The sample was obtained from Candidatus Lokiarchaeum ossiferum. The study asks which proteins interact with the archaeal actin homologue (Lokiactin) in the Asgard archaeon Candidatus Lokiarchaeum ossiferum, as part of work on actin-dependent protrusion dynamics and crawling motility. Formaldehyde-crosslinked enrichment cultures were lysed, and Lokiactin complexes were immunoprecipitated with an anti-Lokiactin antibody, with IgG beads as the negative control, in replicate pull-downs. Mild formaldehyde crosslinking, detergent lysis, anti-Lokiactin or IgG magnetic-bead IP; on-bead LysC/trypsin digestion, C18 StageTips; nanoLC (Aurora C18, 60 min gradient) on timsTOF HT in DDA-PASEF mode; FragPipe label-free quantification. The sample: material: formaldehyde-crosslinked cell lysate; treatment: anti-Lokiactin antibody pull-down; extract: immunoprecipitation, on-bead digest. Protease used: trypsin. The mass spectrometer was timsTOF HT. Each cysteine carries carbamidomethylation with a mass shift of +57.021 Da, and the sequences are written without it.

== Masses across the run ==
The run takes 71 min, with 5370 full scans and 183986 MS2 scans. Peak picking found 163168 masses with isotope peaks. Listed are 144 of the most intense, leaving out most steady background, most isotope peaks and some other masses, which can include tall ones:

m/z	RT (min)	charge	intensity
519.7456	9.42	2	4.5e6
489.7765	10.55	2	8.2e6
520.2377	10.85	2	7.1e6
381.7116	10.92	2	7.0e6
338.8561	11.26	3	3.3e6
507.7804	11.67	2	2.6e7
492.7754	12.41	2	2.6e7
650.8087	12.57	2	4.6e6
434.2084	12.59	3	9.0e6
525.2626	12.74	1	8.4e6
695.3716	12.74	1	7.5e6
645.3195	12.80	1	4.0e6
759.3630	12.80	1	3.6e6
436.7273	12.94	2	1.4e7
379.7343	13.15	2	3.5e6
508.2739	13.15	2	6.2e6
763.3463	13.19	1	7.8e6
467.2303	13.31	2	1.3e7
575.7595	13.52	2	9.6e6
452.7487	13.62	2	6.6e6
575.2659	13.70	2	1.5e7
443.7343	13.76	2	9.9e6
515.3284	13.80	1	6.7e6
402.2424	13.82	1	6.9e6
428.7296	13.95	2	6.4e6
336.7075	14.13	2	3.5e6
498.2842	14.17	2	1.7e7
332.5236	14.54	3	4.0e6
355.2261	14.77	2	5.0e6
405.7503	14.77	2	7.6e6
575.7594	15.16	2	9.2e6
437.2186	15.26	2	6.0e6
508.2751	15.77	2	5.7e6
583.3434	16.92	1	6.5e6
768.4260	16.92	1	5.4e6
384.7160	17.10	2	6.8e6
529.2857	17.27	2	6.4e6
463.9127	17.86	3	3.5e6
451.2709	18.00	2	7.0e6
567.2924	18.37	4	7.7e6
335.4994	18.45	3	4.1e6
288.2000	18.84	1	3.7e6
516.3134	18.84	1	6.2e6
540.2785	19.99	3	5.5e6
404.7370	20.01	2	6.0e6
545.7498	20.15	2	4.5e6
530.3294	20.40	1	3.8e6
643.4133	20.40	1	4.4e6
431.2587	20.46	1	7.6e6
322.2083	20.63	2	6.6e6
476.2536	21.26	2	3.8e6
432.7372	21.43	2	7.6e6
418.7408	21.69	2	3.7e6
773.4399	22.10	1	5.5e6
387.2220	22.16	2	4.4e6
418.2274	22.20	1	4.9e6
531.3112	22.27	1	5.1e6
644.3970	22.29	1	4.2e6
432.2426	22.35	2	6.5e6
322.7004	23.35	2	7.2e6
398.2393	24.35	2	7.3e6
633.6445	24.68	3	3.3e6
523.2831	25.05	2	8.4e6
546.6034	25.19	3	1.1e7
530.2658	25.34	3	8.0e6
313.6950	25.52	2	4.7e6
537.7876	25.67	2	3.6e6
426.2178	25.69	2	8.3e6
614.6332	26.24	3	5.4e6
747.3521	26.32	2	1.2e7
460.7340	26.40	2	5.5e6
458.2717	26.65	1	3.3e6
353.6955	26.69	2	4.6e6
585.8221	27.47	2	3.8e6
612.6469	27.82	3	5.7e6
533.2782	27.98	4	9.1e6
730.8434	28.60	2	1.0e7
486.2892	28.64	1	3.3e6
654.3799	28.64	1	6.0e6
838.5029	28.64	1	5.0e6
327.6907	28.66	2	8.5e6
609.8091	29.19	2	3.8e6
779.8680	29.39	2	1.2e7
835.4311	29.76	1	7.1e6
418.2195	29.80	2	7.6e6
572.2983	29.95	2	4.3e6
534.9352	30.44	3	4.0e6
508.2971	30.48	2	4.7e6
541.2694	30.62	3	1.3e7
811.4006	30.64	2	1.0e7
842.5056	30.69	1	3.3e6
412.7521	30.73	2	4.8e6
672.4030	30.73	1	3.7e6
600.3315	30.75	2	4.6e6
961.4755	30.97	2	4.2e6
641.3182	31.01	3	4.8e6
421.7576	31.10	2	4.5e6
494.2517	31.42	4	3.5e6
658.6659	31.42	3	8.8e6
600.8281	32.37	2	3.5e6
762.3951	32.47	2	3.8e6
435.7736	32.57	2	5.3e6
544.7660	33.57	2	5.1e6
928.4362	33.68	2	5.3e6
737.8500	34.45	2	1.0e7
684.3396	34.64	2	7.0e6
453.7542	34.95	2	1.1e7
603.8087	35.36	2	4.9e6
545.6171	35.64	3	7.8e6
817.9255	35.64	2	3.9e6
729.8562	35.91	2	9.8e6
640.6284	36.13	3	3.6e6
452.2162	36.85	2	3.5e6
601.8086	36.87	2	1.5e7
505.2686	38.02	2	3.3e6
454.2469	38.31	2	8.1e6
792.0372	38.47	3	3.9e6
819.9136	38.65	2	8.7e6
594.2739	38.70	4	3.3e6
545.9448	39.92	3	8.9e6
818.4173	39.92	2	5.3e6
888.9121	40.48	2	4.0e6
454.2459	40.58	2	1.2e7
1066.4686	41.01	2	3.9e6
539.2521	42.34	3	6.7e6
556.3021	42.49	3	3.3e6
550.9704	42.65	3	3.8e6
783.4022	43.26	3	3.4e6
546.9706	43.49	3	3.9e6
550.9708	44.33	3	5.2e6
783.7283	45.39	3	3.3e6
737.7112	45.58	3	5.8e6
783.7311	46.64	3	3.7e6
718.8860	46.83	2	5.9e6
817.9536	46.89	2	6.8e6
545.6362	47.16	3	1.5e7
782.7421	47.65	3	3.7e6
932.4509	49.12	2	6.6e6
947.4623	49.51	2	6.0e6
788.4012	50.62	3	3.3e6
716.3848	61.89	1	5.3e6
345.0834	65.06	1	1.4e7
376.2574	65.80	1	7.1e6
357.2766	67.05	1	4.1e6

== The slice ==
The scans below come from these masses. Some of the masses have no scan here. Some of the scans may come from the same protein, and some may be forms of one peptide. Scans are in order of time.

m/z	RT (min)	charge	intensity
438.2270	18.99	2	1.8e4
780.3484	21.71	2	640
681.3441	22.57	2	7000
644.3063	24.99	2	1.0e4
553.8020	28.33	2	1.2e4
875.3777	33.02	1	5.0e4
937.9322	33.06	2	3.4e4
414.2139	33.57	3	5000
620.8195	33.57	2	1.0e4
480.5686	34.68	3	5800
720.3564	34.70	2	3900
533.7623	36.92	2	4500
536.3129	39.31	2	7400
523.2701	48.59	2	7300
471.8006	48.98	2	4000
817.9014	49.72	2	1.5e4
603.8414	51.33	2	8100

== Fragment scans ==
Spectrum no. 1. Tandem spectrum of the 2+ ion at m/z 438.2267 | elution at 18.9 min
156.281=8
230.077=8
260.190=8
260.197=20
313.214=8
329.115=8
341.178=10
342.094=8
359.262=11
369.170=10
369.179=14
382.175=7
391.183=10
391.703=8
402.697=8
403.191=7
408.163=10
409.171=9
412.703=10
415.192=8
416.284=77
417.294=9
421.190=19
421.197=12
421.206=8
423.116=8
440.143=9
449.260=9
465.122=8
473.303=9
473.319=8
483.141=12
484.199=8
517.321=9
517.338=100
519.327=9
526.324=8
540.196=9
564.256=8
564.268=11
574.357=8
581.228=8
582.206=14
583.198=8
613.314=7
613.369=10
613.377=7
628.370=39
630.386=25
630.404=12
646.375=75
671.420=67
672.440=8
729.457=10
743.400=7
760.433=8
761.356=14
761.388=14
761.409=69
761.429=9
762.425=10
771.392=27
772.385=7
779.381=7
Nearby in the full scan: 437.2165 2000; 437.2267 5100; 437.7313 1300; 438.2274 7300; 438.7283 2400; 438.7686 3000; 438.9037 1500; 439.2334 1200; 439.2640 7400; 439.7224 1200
Ion assignments: 260.197 y2 +IK | 359.262 y3 +V | 416.284 y4 +G | 517.338 y5 +T | 646.375 y6 +E | 761.409 y7 +D | 230.077 b2 +ND | 628.370 y6-H2O | 743.400 y7-H2O | 342.094 b3-NH3
Possible sequences:
  NDETGVIK - firm
Source protein: Ion-translocating oxidoreductase complex subunit B (NEF87_000183, A0ABY6HK50)

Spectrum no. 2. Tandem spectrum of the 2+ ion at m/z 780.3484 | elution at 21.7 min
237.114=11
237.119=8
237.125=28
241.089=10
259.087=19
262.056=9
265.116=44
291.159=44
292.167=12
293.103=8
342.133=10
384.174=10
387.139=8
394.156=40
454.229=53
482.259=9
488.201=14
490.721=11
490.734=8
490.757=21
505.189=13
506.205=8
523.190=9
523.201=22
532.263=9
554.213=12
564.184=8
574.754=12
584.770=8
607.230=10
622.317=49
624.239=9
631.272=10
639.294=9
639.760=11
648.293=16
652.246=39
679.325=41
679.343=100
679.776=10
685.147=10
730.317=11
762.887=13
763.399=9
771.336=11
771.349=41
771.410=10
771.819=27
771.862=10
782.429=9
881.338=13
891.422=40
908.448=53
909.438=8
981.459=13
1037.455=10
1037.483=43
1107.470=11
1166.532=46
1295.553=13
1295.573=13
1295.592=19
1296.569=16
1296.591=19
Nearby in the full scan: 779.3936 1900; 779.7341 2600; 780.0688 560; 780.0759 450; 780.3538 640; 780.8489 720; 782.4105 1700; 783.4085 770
Ion assignments: 454.229 y4 | 622.317 y6 +PA | 679.343 y7 +G | 908.448 y9 +QT | 1037.483 y10 +E | 1166.532 y11 +E | 1295.573 y12 +E | 648.293 y12++ | 265.116 b2 +TY | 394.156 b3 +E | 523.201 b4 +E | 652.246 b5 +E | 881.338 b7 +QT | 891.422 y9-NH3 | 574.754 y11-H2O++ | 639.294 y12-H2O++ | 505.189 b4-H2O | 237.125 a2 | 771.336 prec-H2O++ | 771.819 prec-NH3++ | 488.201 internal EEQT | 1296.569 y12 M+1
Possible sequences:
  TYEEEQTGPAYSGK - firm
Source protein: Gelsolin-like domain-containing protein (NEF87_005015, A0ABY6HYW7)

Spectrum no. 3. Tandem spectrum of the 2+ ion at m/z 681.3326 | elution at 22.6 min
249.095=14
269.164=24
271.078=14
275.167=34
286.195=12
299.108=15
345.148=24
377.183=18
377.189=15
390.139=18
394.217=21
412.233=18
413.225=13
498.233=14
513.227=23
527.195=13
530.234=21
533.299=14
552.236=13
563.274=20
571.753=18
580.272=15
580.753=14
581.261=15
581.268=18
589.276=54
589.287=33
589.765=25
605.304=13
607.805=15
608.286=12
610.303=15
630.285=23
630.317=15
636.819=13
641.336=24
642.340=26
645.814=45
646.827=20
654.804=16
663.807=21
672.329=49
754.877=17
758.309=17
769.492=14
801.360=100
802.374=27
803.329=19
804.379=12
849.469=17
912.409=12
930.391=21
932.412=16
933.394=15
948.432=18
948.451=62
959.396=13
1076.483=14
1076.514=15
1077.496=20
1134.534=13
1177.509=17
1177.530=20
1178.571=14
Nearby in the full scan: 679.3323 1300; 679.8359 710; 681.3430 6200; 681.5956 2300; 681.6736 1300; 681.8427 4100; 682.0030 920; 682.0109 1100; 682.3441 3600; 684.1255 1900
Ion assignments: 275.167 y2 +QK | 412.233 y3 +H | 641.336 y5 +QT | 801.360 y6 +C | 948.432 y7 +F | 1076.483 y8 +Q | 1177.530 y9 +T | 589.276 y9++ | 645.814 y10++ +L | 608.286 b10++ | 394.217 y3-H2O | 530.234 y8-NH3++ | 580.272 y9-H2O++ | 580.753 y9-NH3++ | 636.819 y10-H2O++ | 932.412 b8-H2O | 672.329 prec-H2O++ | 377.183 internal TQF | 390.139 internal CQT
Possible sequences:
  ALTQFCQTHQK - firm
Source protein: Histidinol-phosphate aminotransferase (NEF87_004361, A0ABY6HZS0)

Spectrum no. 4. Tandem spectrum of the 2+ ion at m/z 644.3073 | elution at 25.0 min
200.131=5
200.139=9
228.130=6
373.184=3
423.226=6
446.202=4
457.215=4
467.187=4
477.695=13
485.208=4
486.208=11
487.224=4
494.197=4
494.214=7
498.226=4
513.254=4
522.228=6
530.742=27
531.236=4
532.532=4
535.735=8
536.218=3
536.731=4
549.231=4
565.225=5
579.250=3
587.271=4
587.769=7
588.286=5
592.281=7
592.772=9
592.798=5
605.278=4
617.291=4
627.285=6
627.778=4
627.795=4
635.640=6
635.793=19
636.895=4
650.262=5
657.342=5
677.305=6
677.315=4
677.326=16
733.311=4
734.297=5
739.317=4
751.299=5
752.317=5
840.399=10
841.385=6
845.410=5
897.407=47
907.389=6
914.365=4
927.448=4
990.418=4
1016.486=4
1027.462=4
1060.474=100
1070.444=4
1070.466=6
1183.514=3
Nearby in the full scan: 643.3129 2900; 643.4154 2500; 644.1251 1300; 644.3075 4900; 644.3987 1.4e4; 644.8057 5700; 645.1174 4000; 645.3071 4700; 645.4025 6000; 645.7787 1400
Ion assignments: 677.326 y5 | 840.399 y6 +Y | 897.407 y7 +G | 1060.474 y8 +Y | 530.742 y8++ | 587.271 y9++ +I | 228.130 b2 +NI | 522.228 y8-NH3++ | 373.184 b3-H2O | 200.139 a2 | 635.793 prec-NH3++
Possible sequences:
  NIYGYHETYK - firm
Source protein: Gelsolin-like domain-containing protein (NEF87_005015, A0ABY6HYW7)

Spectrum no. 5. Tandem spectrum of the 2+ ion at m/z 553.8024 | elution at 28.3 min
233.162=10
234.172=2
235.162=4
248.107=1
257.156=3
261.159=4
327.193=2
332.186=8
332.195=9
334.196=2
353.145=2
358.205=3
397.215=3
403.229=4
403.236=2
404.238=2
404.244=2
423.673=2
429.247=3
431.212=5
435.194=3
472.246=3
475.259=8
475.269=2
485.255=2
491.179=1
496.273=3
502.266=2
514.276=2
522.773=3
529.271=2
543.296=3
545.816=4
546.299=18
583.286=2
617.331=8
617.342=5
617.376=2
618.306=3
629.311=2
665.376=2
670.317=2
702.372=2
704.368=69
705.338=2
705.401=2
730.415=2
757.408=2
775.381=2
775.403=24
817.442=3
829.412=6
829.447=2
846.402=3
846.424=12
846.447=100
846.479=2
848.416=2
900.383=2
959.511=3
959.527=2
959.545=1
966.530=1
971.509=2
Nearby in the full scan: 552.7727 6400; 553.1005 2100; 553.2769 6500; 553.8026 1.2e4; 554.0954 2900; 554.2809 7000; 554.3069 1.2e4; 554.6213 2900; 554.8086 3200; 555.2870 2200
Ion assignments: 475.259 y4 | 546.299 y5 +A | 617.342 y6 +A | 704.368 y7 +S | 775.403 y8 +A | 846.447 y9 +A | 959.527 y10 +I | 261.159 b2 +FI | 332.195 b3 +A | 403.236 b4 +A | 257.156 y2-NH3 | 529.271 y5-NH3 | 757.408 y8-H2O | 829.412 y9-NH3 | 472.246 b5-H2O | 543.296 b6-H2O | 233.162 a2
Possible sequences:
  FIAASAASNVR - firm
Source protein: Gelsolin-like domain-containing protein (NEF87_005015, A0ABY6HYW7)

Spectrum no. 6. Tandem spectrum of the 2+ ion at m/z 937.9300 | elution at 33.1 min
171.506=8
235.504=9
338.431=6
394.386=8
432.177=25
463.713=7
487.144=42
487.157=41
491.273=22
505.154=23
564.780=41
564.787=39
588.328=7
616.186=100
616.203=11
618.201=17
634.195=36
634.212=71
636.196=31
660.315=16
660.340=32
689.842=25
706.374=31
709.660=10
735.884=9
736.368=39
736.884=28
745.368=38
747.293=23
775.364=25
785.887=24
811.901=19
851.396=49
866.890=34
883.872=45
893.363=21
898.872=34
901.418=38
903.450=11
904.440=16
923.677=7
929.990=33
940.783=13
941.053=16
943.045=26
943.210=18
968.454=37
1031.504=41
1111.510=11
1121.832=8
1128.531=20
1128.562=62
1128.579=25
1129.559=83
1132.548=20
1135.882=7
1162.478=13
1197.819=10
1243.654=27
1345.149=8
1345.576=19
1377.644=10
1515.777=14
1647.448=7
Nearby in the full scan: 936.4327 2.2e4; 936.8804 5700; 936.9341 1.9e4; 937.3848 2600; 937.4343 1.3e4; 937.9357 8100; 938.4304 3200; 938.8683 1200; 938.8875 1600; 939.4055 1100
Ion assignments: 660.340 y5 | 775.364 y6 +D | 903.450 y7 +K | 1031.504 y8 +Q | 1128.562 y9 +P | 564.787 y9++ | 736.368 y12++ +TEI | 851.396 y14++ +DD | 505.154 b4 | 634.195 b5 +E | 747.293 b6 +I | 487.144 b4-H2O | 616.186 b5-H2O | 1129.559 y9 M+1
Possible sequences:
  [Acetyl]-MDDTEIPQKDEQEVR - firm
Source protein: Gelsolin-like domain-containing protein (NEF87_005015, A0ABY6HYW7)

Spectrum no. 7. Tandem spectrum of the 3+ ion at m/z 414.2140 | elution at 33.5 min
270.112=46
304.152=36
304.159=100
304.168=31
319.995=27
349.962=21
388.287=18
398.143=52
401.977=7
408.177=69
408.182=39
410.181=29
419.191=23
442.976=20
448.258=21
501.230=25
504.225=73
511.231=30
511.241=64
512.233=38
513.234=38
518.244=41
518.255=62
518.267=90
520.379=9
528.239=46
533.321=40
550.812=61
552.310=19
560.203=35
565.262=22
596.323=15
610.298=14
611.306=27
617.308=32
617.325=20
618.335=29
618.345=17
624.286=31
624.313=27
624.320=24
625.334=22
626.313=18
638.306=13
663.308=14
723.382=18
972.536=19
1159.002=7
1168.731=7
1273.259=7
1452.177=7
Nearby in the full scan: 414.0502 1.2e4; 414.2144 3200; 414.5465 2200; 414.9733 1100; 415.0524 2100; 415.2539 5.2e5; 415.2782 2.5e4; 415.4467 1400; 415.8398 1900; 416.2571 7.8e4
Ion assignments: 304.159 y2 +ER | 419.191 y3 +D | 518.255 y4 +V | 617.325 y5 +V | 972.536 y8 +EIL | 398.143 b3 +MHE | 511.231 b4 +I | 624.320 b5 +L | 723.382 b6 +V | 501.230 y4-NH3 | 596.323 a5
Possible sequences:
  MHEILVVDER - firm
Source protein: Ion-translocating oxidoreductase complex subunit B (NEF87_000183, A0ABY6HK50)

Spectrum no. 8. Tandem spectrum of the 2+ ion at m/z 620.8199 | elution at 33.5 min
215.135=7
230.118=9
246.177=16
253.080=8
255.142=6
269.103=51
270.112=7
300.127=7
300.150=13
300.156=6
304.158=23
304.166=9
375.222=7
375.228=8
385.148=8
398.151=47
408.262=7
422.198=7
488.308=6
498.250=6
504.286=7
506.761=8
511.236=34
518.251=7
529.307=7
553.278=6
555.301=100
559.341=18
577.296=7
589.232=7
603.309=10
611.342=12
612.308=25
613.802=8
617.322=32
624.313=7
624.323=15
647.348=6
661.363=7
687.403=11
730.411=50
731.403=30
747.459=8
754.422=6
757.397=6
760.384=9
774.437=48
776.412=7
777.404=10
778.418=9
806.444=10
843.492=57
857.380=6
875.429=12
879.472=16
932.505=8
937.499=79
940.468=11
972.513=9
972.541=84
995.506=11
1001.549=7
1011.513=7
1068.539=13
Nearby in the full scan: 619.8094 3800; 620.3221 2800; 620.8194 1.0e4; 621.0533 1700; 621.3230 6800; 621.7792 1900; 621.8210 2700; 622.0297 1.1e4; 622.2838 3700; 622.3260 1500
The same neutral mass as scan 7, at another charge and at about the same time. The peaks in common include scan 7's b3, b4, b5, y2, y4, y5 and y8.
Ion assignments: 304.158 y2 +ER | 518.251 y4 +VD | 617.322 y5 +V | 730.411 y6 +L | 843.492 y7 +I | 972.541 y8 +E | 555.301 y9++ +H | 269.103 b2 +MH | 398.151 b3 +E | 511.236 b4 +I | 624.313 b5 +L | 937.499 b8 +VVD | 300.156 y5-H2O++ | 612.308 prec-NH3++
Possible sequences:
  MHEILVVDER - firm
Source protein: Ion-translocating oxidoreductase complex subunit B (NEF87_000183, A0ABY6HK50)

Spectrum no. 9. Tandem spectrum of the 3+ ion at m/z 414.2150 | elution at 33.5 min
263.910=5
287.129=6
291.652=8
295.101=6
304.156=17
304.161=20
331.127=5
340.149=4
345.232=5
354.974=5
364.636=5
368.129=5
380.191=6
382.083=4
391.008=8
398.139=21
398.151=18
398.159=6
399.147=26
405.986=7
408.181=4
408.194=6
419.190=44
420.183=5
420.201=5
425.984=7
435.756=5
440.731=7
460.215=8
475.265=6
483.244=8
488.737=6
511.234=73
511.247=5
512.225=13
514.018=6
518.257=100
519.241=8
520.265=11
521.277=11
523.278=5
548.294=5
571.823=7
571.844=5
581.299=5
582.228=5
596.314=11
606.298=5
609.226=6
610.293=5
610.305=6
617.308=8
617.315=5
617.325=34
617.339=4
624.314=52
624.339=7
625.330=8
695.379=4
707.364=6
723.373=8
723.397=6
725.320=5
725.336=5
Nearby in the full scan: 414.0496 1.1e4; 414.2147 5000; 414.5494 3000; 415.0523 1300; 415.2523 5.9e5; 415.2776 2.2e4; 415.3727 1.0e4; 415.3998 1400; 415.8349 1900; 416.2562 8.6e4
Same neutral mass as scan 8, at another charge and at about the same time. Recurring here: that scan's b3, b4, b5, y2, y4 and y5.
Ion assignments: 304.161 y2 +ER | 419.190 y3 +D | 518.257 y4 +V | 617.325 y5 +V | 398.151 b3 +MHE | 511.234 b4 +I | 624.314 b5 +L | 723.397 b6 +V | 606.298 b5-H2O | 380.191 internal HEI
Possible sequences:
  MHEILVVDER - firm
Source protein: Ion-translocating oxidoreductase complex subunit B (NEF87_000183, A0ABY6HK50)

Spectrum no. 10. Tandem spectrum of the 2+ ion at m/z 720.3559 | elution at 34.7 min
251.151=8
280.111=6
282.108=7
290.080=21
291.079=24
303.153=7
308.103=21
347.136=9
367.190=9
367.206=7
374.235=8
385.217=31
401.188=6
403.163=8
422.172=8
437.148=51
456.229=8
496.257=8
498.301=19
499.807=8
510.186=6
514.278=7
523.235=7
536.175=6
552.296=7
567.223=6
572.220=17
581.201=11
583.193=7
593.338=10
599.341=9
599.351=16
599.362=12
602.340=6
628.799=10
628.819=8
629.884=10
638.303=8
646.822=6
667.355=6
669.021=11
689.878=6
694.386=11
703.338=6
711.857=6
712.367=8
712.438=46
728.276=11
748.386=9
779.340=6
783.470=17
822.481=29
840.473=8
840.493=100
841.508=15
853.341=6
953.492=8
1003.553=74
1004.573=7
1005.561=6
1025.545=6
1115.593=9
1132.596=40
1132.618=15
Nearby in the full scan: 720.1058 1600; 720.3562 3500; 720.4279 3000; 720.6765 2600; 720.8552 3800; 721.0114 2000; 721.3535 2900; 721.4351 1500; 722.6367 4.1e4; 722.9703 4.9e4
Ion assignments: 385.217 y3 +HTK | 498.301 y4 +I | 599.351 y5 +T | 712.438 y6 +I | 783.470 y7 +A | 840.493 y8 +G | 1003.553 y9 +Y | 1132.596 y10 +E | 646.822 y11++ +C | 308.103 b2 +FC | 437.148 b3 +E | 728.276 b6 +YGA | 367.206 y3-H2O | 822.481 y8-H2O | 638.303 b11-H2O++ | 280.111 a2 | 251.151 internal IH | 290.080 internal CE
Possible sequences:
  FCEYGAITIHTK - firm
Source protein: Ion-translocating oxidoreductase complex subunit B (NEF87_000183, A0ABY6HK50)

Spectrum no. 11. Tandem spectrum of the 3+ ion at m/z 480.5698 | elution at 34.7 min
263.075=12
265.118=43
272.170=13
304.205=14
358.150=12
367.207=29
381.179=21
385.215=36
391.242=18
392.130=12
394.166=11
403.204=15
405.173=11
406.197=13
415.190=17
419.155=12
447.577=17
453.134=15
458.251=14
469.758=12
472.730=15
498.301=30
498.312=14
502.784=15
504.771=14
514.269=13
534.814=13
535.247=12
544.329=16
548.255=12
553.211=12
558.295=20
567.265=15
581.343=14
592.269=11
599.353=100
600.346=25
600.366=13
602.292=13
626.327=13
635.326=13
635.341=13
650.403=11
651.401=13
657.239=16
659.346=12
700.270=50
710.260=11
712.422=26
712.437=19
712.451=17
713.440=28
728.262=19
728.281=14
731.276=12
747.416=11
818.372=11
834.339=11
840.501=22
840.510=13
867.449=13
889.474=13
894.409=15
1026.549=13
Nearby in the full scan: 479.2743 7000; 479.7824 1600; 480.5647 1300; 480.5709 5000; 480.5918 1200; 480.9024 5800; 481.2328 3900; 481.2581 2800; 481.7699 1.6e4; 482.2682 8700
The same neutral mass as scan 10, in a different charge state and at about the same time. Recurring here: that scan's b6, y3, y4, y5, y6 and y8.
Ion assignments: 385.215 y3 +HTK | 498.301 y4 +I | 599.353 y5 +T | 712.437 y6 +I | 840.501 y8 +GA | 657.239 b5 | 728.262 b6 +A | 367.207 y3-H2O | 581.343 y5-H2O | 558.295 y10-NH3++ | 710.260 b6-H2O
Possible sequences:
  FCEYGAITIHTK - firm
Source protein: Ion-translocating oxidoreductase complex subunit B (NEF87_000183, A0ABY6HK50)

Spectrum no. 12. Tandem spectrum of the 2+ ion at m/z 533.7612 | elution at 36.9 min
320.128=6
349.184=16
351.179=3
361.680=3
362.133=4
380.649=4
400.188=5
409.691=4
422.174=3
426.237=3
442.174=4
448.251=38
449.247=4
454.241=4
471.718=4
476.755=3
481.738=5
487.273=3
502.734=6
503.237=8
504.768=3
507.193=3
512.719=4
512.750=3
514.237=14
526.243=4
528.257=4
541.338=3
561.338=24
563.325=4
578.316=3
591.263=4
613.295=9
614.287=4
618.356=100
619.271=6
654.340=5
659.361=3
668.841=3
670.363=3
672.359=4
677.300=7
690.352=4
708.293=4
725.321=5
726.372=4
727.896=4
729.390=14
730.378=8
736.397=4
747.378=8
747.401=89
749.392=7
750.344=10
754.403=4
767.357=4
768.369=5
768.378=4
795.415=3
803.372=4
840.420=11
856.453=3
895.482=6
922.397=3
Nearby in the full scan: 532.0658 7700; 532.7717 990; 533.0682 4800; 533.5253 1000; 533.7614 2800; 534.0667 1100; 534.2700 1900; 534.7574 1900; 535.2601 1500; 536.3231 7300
Ion assignments: 349.184 y3 +SSR | 448.251 y4 +V | 561.338 y5 +I | 618.356 y6 +G | 747.401 y7 +E | 320.128 b3 +DGF | 619.271 b6 +EGI | 729.390 y7-H2O | 730.378 y7-NH3
Possible sequences:
  DGFEGIVSSR - firm
Source protein: Histidinol-phosphate aminotransferase (NEF87_004361, A0ABY6HZS0)

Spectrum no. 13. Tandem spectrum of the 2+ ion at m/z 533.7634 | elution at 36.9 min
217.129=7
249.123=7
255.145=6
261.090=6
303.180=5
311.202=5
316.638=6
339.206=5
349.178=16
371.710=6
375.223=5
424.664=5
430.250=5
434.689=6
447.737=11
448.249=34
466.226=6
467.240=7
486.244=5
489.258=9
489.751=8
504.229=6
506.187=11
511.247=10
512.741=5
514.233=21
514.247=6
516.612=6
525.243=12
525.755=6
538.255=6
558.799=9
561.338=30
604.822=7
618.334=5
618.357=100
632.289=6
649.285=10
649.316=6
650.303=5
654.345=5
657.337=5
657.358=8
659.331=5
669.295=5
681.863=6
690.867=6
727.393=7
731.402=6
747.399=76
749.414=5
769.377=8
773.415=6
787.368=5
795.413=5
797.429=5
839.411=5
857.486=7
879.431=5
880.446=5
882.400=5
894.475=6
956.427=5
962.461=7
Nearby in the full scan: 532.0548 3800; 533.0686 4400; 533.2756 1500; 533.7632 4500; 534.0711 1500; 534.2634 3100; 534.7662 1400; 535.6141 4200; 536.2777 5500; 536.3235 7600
Same precursor as scan 12 and at about the same time. The peaks in common include that scan's y3, y4, y5, y6 and y7.
Ion assignments: 349.178 y3 +SSR | 448.249 y4 +V | 561.338 y5 +I | 618.357 y6 +G | 747.399 y7 +E | 894.475 y8 +F | 447.737 y8++ | 506.187 b5 | 467.240 y9-H2O++ | 787.368 b8-H2O | 525.243 prec-NH3++
Possible sequences:
  DGFEGIVSSR - firm
Source protein: Histidinol-phosphate aminotransferase (NEF87_004361, A0ABY6HZS0)

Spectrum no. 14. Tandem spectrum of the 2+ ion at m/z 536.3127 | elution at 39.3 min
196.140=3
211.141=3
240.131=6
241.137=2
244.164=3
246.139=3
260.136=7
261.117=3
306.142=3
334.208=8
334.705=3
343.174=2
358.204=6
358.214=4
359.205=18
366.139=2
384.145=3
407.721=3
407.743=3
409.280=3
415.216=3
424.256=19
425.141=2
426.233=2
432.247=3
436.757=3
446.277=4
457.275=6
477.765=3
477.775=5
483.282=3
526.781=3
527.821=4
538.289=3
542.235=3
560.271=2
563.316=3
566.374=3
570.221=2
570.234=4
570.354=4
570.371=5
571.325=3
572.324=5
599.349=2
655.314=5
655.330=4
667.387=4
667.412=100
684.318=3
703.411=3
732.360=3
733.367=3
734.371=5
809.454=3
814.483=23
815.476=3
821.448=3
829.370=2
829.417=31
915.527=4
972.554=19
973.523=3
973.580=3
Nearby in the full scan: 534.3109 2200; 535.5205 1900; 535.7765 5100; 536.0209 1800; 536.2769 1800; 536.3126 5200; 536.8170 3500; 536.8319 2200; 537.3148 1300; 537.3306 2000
Ion assignments: 244.164 y2 +PK | 358.204 y3 +N | 457.275 y4 +V | 570.354 y5 +I | 667.412 y6 +P | 334.208 y6++ | 814.483 y7 +F | 407.743 y7++ | 915.527 y8 +T | 972.554 y9 +G | 477.775 y9-H2O++ | 240.131 b3-H2O | 306.142 internal GTF | 358.214 internal FPI | 424.256 internal PIVN
Possible sequences:
  VGTFPIVNPK - firm
Source protein: Histidinol-phosphate aminotransferase (NEF87_004361, A0ABY6HZS0)

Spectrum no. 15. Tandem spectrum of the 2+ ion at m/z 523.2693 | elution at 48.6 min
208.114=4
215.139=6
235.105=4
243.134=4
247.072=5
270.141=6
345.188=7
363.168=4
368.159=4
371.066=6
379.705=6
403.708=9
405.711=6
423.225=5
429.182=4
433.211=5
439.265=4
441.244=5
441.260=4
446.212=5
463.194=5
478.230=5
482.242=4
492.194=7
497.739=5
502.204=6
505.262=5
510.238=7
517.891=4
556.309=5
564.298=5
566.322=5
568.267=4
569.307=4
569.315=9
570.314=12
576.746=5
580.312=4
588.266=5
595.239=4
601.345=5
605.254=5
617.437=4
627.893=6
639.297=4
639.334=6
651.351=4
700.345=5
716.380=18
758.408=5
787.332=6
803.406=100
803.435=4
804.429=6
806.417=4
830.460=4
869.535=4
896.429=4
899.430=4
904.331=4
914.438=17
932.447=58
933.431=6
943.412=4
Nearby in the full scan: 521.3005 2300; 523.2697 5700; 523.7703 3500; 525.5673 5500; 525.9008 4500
Ion assignments: 441.244 y3 +FFK | 569.307 y4 +Q | 716.380 y5 +F | 803.406 y6 +S | 932.447 y7 +E | 243.134 b2 +IE | 899.430 b7 | 914.438 y7-H2O | 588.266 b5-NH3 | 215.139 a2 | 235.105 internal SF | 363.168 internal SFQ
Possible sequences:
  IESFQFFK - firm
Source protein: Histidinol-phosphate aminotransferase (NEF87_004361, A0ABY6HZS0)

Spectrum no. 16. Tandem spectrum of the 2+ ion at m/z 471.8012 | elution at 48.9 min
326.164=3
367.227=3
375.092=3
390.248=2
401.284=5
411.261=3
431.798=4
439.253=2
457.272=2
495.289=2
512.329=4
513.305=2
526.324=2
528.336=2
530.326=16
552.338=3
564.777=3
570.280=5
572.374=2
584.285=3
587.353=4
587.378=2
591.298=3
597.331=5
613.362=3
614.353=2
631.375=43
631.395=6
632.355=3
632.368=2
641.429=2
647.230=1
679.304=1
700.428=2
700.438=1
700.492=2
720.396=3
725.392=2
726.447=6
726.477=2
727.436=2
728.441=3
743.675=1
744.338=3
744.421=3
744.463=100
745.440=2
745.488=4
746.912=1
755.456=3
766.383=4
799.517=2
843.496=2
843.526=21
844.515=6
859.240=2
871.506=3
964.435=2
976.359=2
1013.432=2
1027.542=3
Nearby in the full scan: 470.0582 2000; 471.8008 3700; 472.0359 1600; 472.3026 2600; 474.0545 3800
Ion assignments: 401.284 y3 +LLR | 530.326 y4 +E | 631.375 y5 +T | 744.463 y6 +L | 843.526 y7 +V | 513.305 y4-NH3 | 613.362 y5-H2O | 614.353 y5-NH3 | 726.447 y6-H2O | 727.436 y6-NH3
Possible sequences:
  VVLTELLR - firm
Source protein: Gelsolin-like domain-containing protein (NEF87_005015, A0ABY6HYW7)

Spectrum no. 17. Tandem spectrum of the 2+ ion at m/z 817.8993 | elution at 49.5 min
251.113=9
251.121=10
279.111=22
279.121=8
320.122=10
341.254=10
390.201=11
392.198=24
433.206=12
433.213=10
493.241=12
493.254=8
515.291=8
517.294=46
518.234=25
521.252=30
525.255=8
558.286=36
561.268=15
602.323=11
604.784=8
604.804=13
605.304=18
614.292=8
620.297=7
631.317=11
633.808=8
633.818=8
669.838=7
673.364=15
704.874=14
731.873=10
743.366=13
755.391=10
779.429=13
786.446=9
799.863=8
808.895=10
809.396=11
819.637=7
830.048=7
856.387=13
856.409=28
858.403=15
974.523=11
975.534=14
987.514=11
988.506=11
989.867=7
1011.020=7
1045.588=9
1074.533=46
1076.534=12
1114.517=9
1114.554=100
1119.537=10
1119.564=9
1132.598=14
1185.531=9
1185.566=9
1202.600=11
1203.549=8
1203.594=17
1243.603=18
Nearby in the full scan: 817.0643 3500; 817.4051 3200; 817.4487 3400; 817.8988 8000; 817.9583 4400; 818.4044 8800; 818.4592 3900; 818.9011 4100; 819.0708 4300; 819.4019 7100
Ion assignments: 518.234 y4 | 631.317 y5 +I | 1114.554 y10 | 1243.603 y11 +E | 279.121 b2 +MF | 392.198 b3 +L | 521.252 b4 +E | 614.292 y5-NH3 | 669.838 y12-H2O++ | 743.366 y13-H2O++ | 251.121 a2 | 808.895 prec-H2O++ | 809.396 prec-NH3++ | 390.201 internal FLE
Possible sequences:
  MFLEPGESIICPNK - good
Source protein: Histidinol-phosphate aminotransferase (NEF87_004361, A0ABY6HZS0)

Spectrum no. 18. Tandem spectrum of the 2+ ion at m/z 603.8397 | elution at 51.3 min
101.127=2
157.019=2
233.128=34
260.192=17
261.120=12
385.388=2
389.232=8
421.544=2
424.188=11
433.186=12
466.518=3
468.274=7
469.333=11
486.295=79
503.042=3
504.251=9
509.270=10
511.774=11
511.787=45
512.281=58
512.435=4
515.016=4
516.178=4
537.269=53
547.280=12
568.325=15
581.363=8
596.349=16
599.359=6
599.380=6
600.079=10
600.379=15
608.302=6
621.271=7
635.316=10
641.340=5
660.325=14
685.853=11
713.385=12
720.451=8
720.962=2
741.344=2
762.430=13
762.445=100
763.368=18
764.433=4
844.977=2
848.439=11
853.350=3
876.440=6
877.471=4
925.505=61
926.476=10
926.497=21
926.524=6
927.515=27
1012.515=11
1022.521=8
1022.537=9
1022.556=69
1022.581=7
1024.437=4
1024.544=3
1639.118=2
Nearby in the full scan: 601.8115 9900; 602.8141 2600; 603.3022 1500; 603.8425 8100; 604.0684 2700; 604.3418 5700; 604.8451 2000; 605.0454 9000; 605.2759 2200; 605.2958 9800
Ion assignments: 260.192 y2 +LK | 389.232 y3 +E | 486.295 y4 +P | 599.380 y5 +L | 762.445 y6 +Y | 925.505 y7 +Y | 1022.556 y8 +P | 511.787 y8++ | 568.325 y9++ +L | 608.302 b5 | 468.274 y4-H2O | 581.363 y5-H2O | 424.188 internal PYY | 537.269 internal LPYY | 763.368 internal PYYLPE
Possible sequences:
  ALPYYLPELK - firm
Source protein: Histidinol-phosphate aminotransferase (NEF87_004361, A0ABY6HZS0)

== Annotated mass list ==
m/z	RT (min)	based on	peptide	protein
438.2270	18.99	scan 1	NDETGVIK	Ion-translocating oxidoreductase complex subunit B (A0ABY6HK50)
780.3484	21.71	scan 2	TYEEEQTGPAYSGK	Gelsolin-like domain-containing protein (A0ABY6HYW7)
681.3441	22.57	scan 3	ALTQFCQTHQK	Histidinol-phosphate aminotransferase (A0ABY6HZS0)
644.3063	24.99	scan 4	NIYGYHETYK	Gelsolin-like domain-containing protein (A0ABY6HYW7)
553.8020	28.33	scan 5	FIAASAASNVR	Gelsolin-like domain-containing protein (A0ABY6HYW7)
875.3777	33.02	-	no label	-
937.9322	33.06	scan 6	[Acetyl]-MDDTEIPQKDEQEVR	Gelsolin-like domain-containing protein (A0ABY6HYW7)
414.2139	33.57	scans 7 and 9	MHEILVVDER	Ion-translocating oxidoreductase complex subunit B (A0ABY6HK50)
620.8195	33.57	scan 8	MHEILVVDER	Ion-translocating oxidoreductase complex subunit B (A0ABY6HK50)
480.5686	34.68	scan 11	FCEYGAITIHTK	Ion-translocating oxidoreductase complex subunit B (A0ABY6HK50)
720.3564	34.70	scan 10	FCEYGAITIHTK	Ion-translocating oxidoreductase complex subunit B (A0ABY6HK50)
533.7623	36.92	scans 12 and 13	DGFEGIVSSR	Histidinol-phosphate aminotransferase (A0ABY6HZS0)
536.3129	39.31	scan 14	VGTFPIVNPK	Histidinol-phosphate aminotransferase (A0ABY6HZS0)
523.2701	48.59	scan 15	IESFQFFK	Histidinol-phosphate aminotransferase (A0ABY6HZS0)
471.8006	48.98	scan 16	VVLTELLR	Gelsolin-like domain-containing protein (A0ABY6HYW7)
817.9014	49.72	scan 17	MFLEPGESIICPNK	Histidinol-phosphate aminotransferase (A0ABY6HZS0)
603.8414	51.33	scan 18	ALPYYLPELK	Histidinol-phosphate aminotransferase (A0ABY6HZS0)

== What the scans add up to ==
- Scans 1, 7, 8, 9, 10 and 11: 3 peptides of Ion-translocating oxidoreductase complex subunit B (NEF87_000183, A0ABY6HK50). These scans cover residues 13-22, 84-91 and 106-117 of its 181 residues.
- Scans 2, 4, 5, 6 and 16: 5 peptides of Gelsolin-like domain-containing protein (NEF87_005015, A0ABY6HYW7). These scans cover residues 1-15, 71-81, 113-126, 164-173 and 213-220 of its 250 residues.
- Scans 3, 12, 13, 14, 15, 17 and 18: 6 peptides of Histidinol-phosphate aminotransferase (NEF87_004361, A0ABY6HZS0). These scans cover residues 63-72, 142-155, 172-179, 228-238, 346-355 and 414-423 of its 456 residues.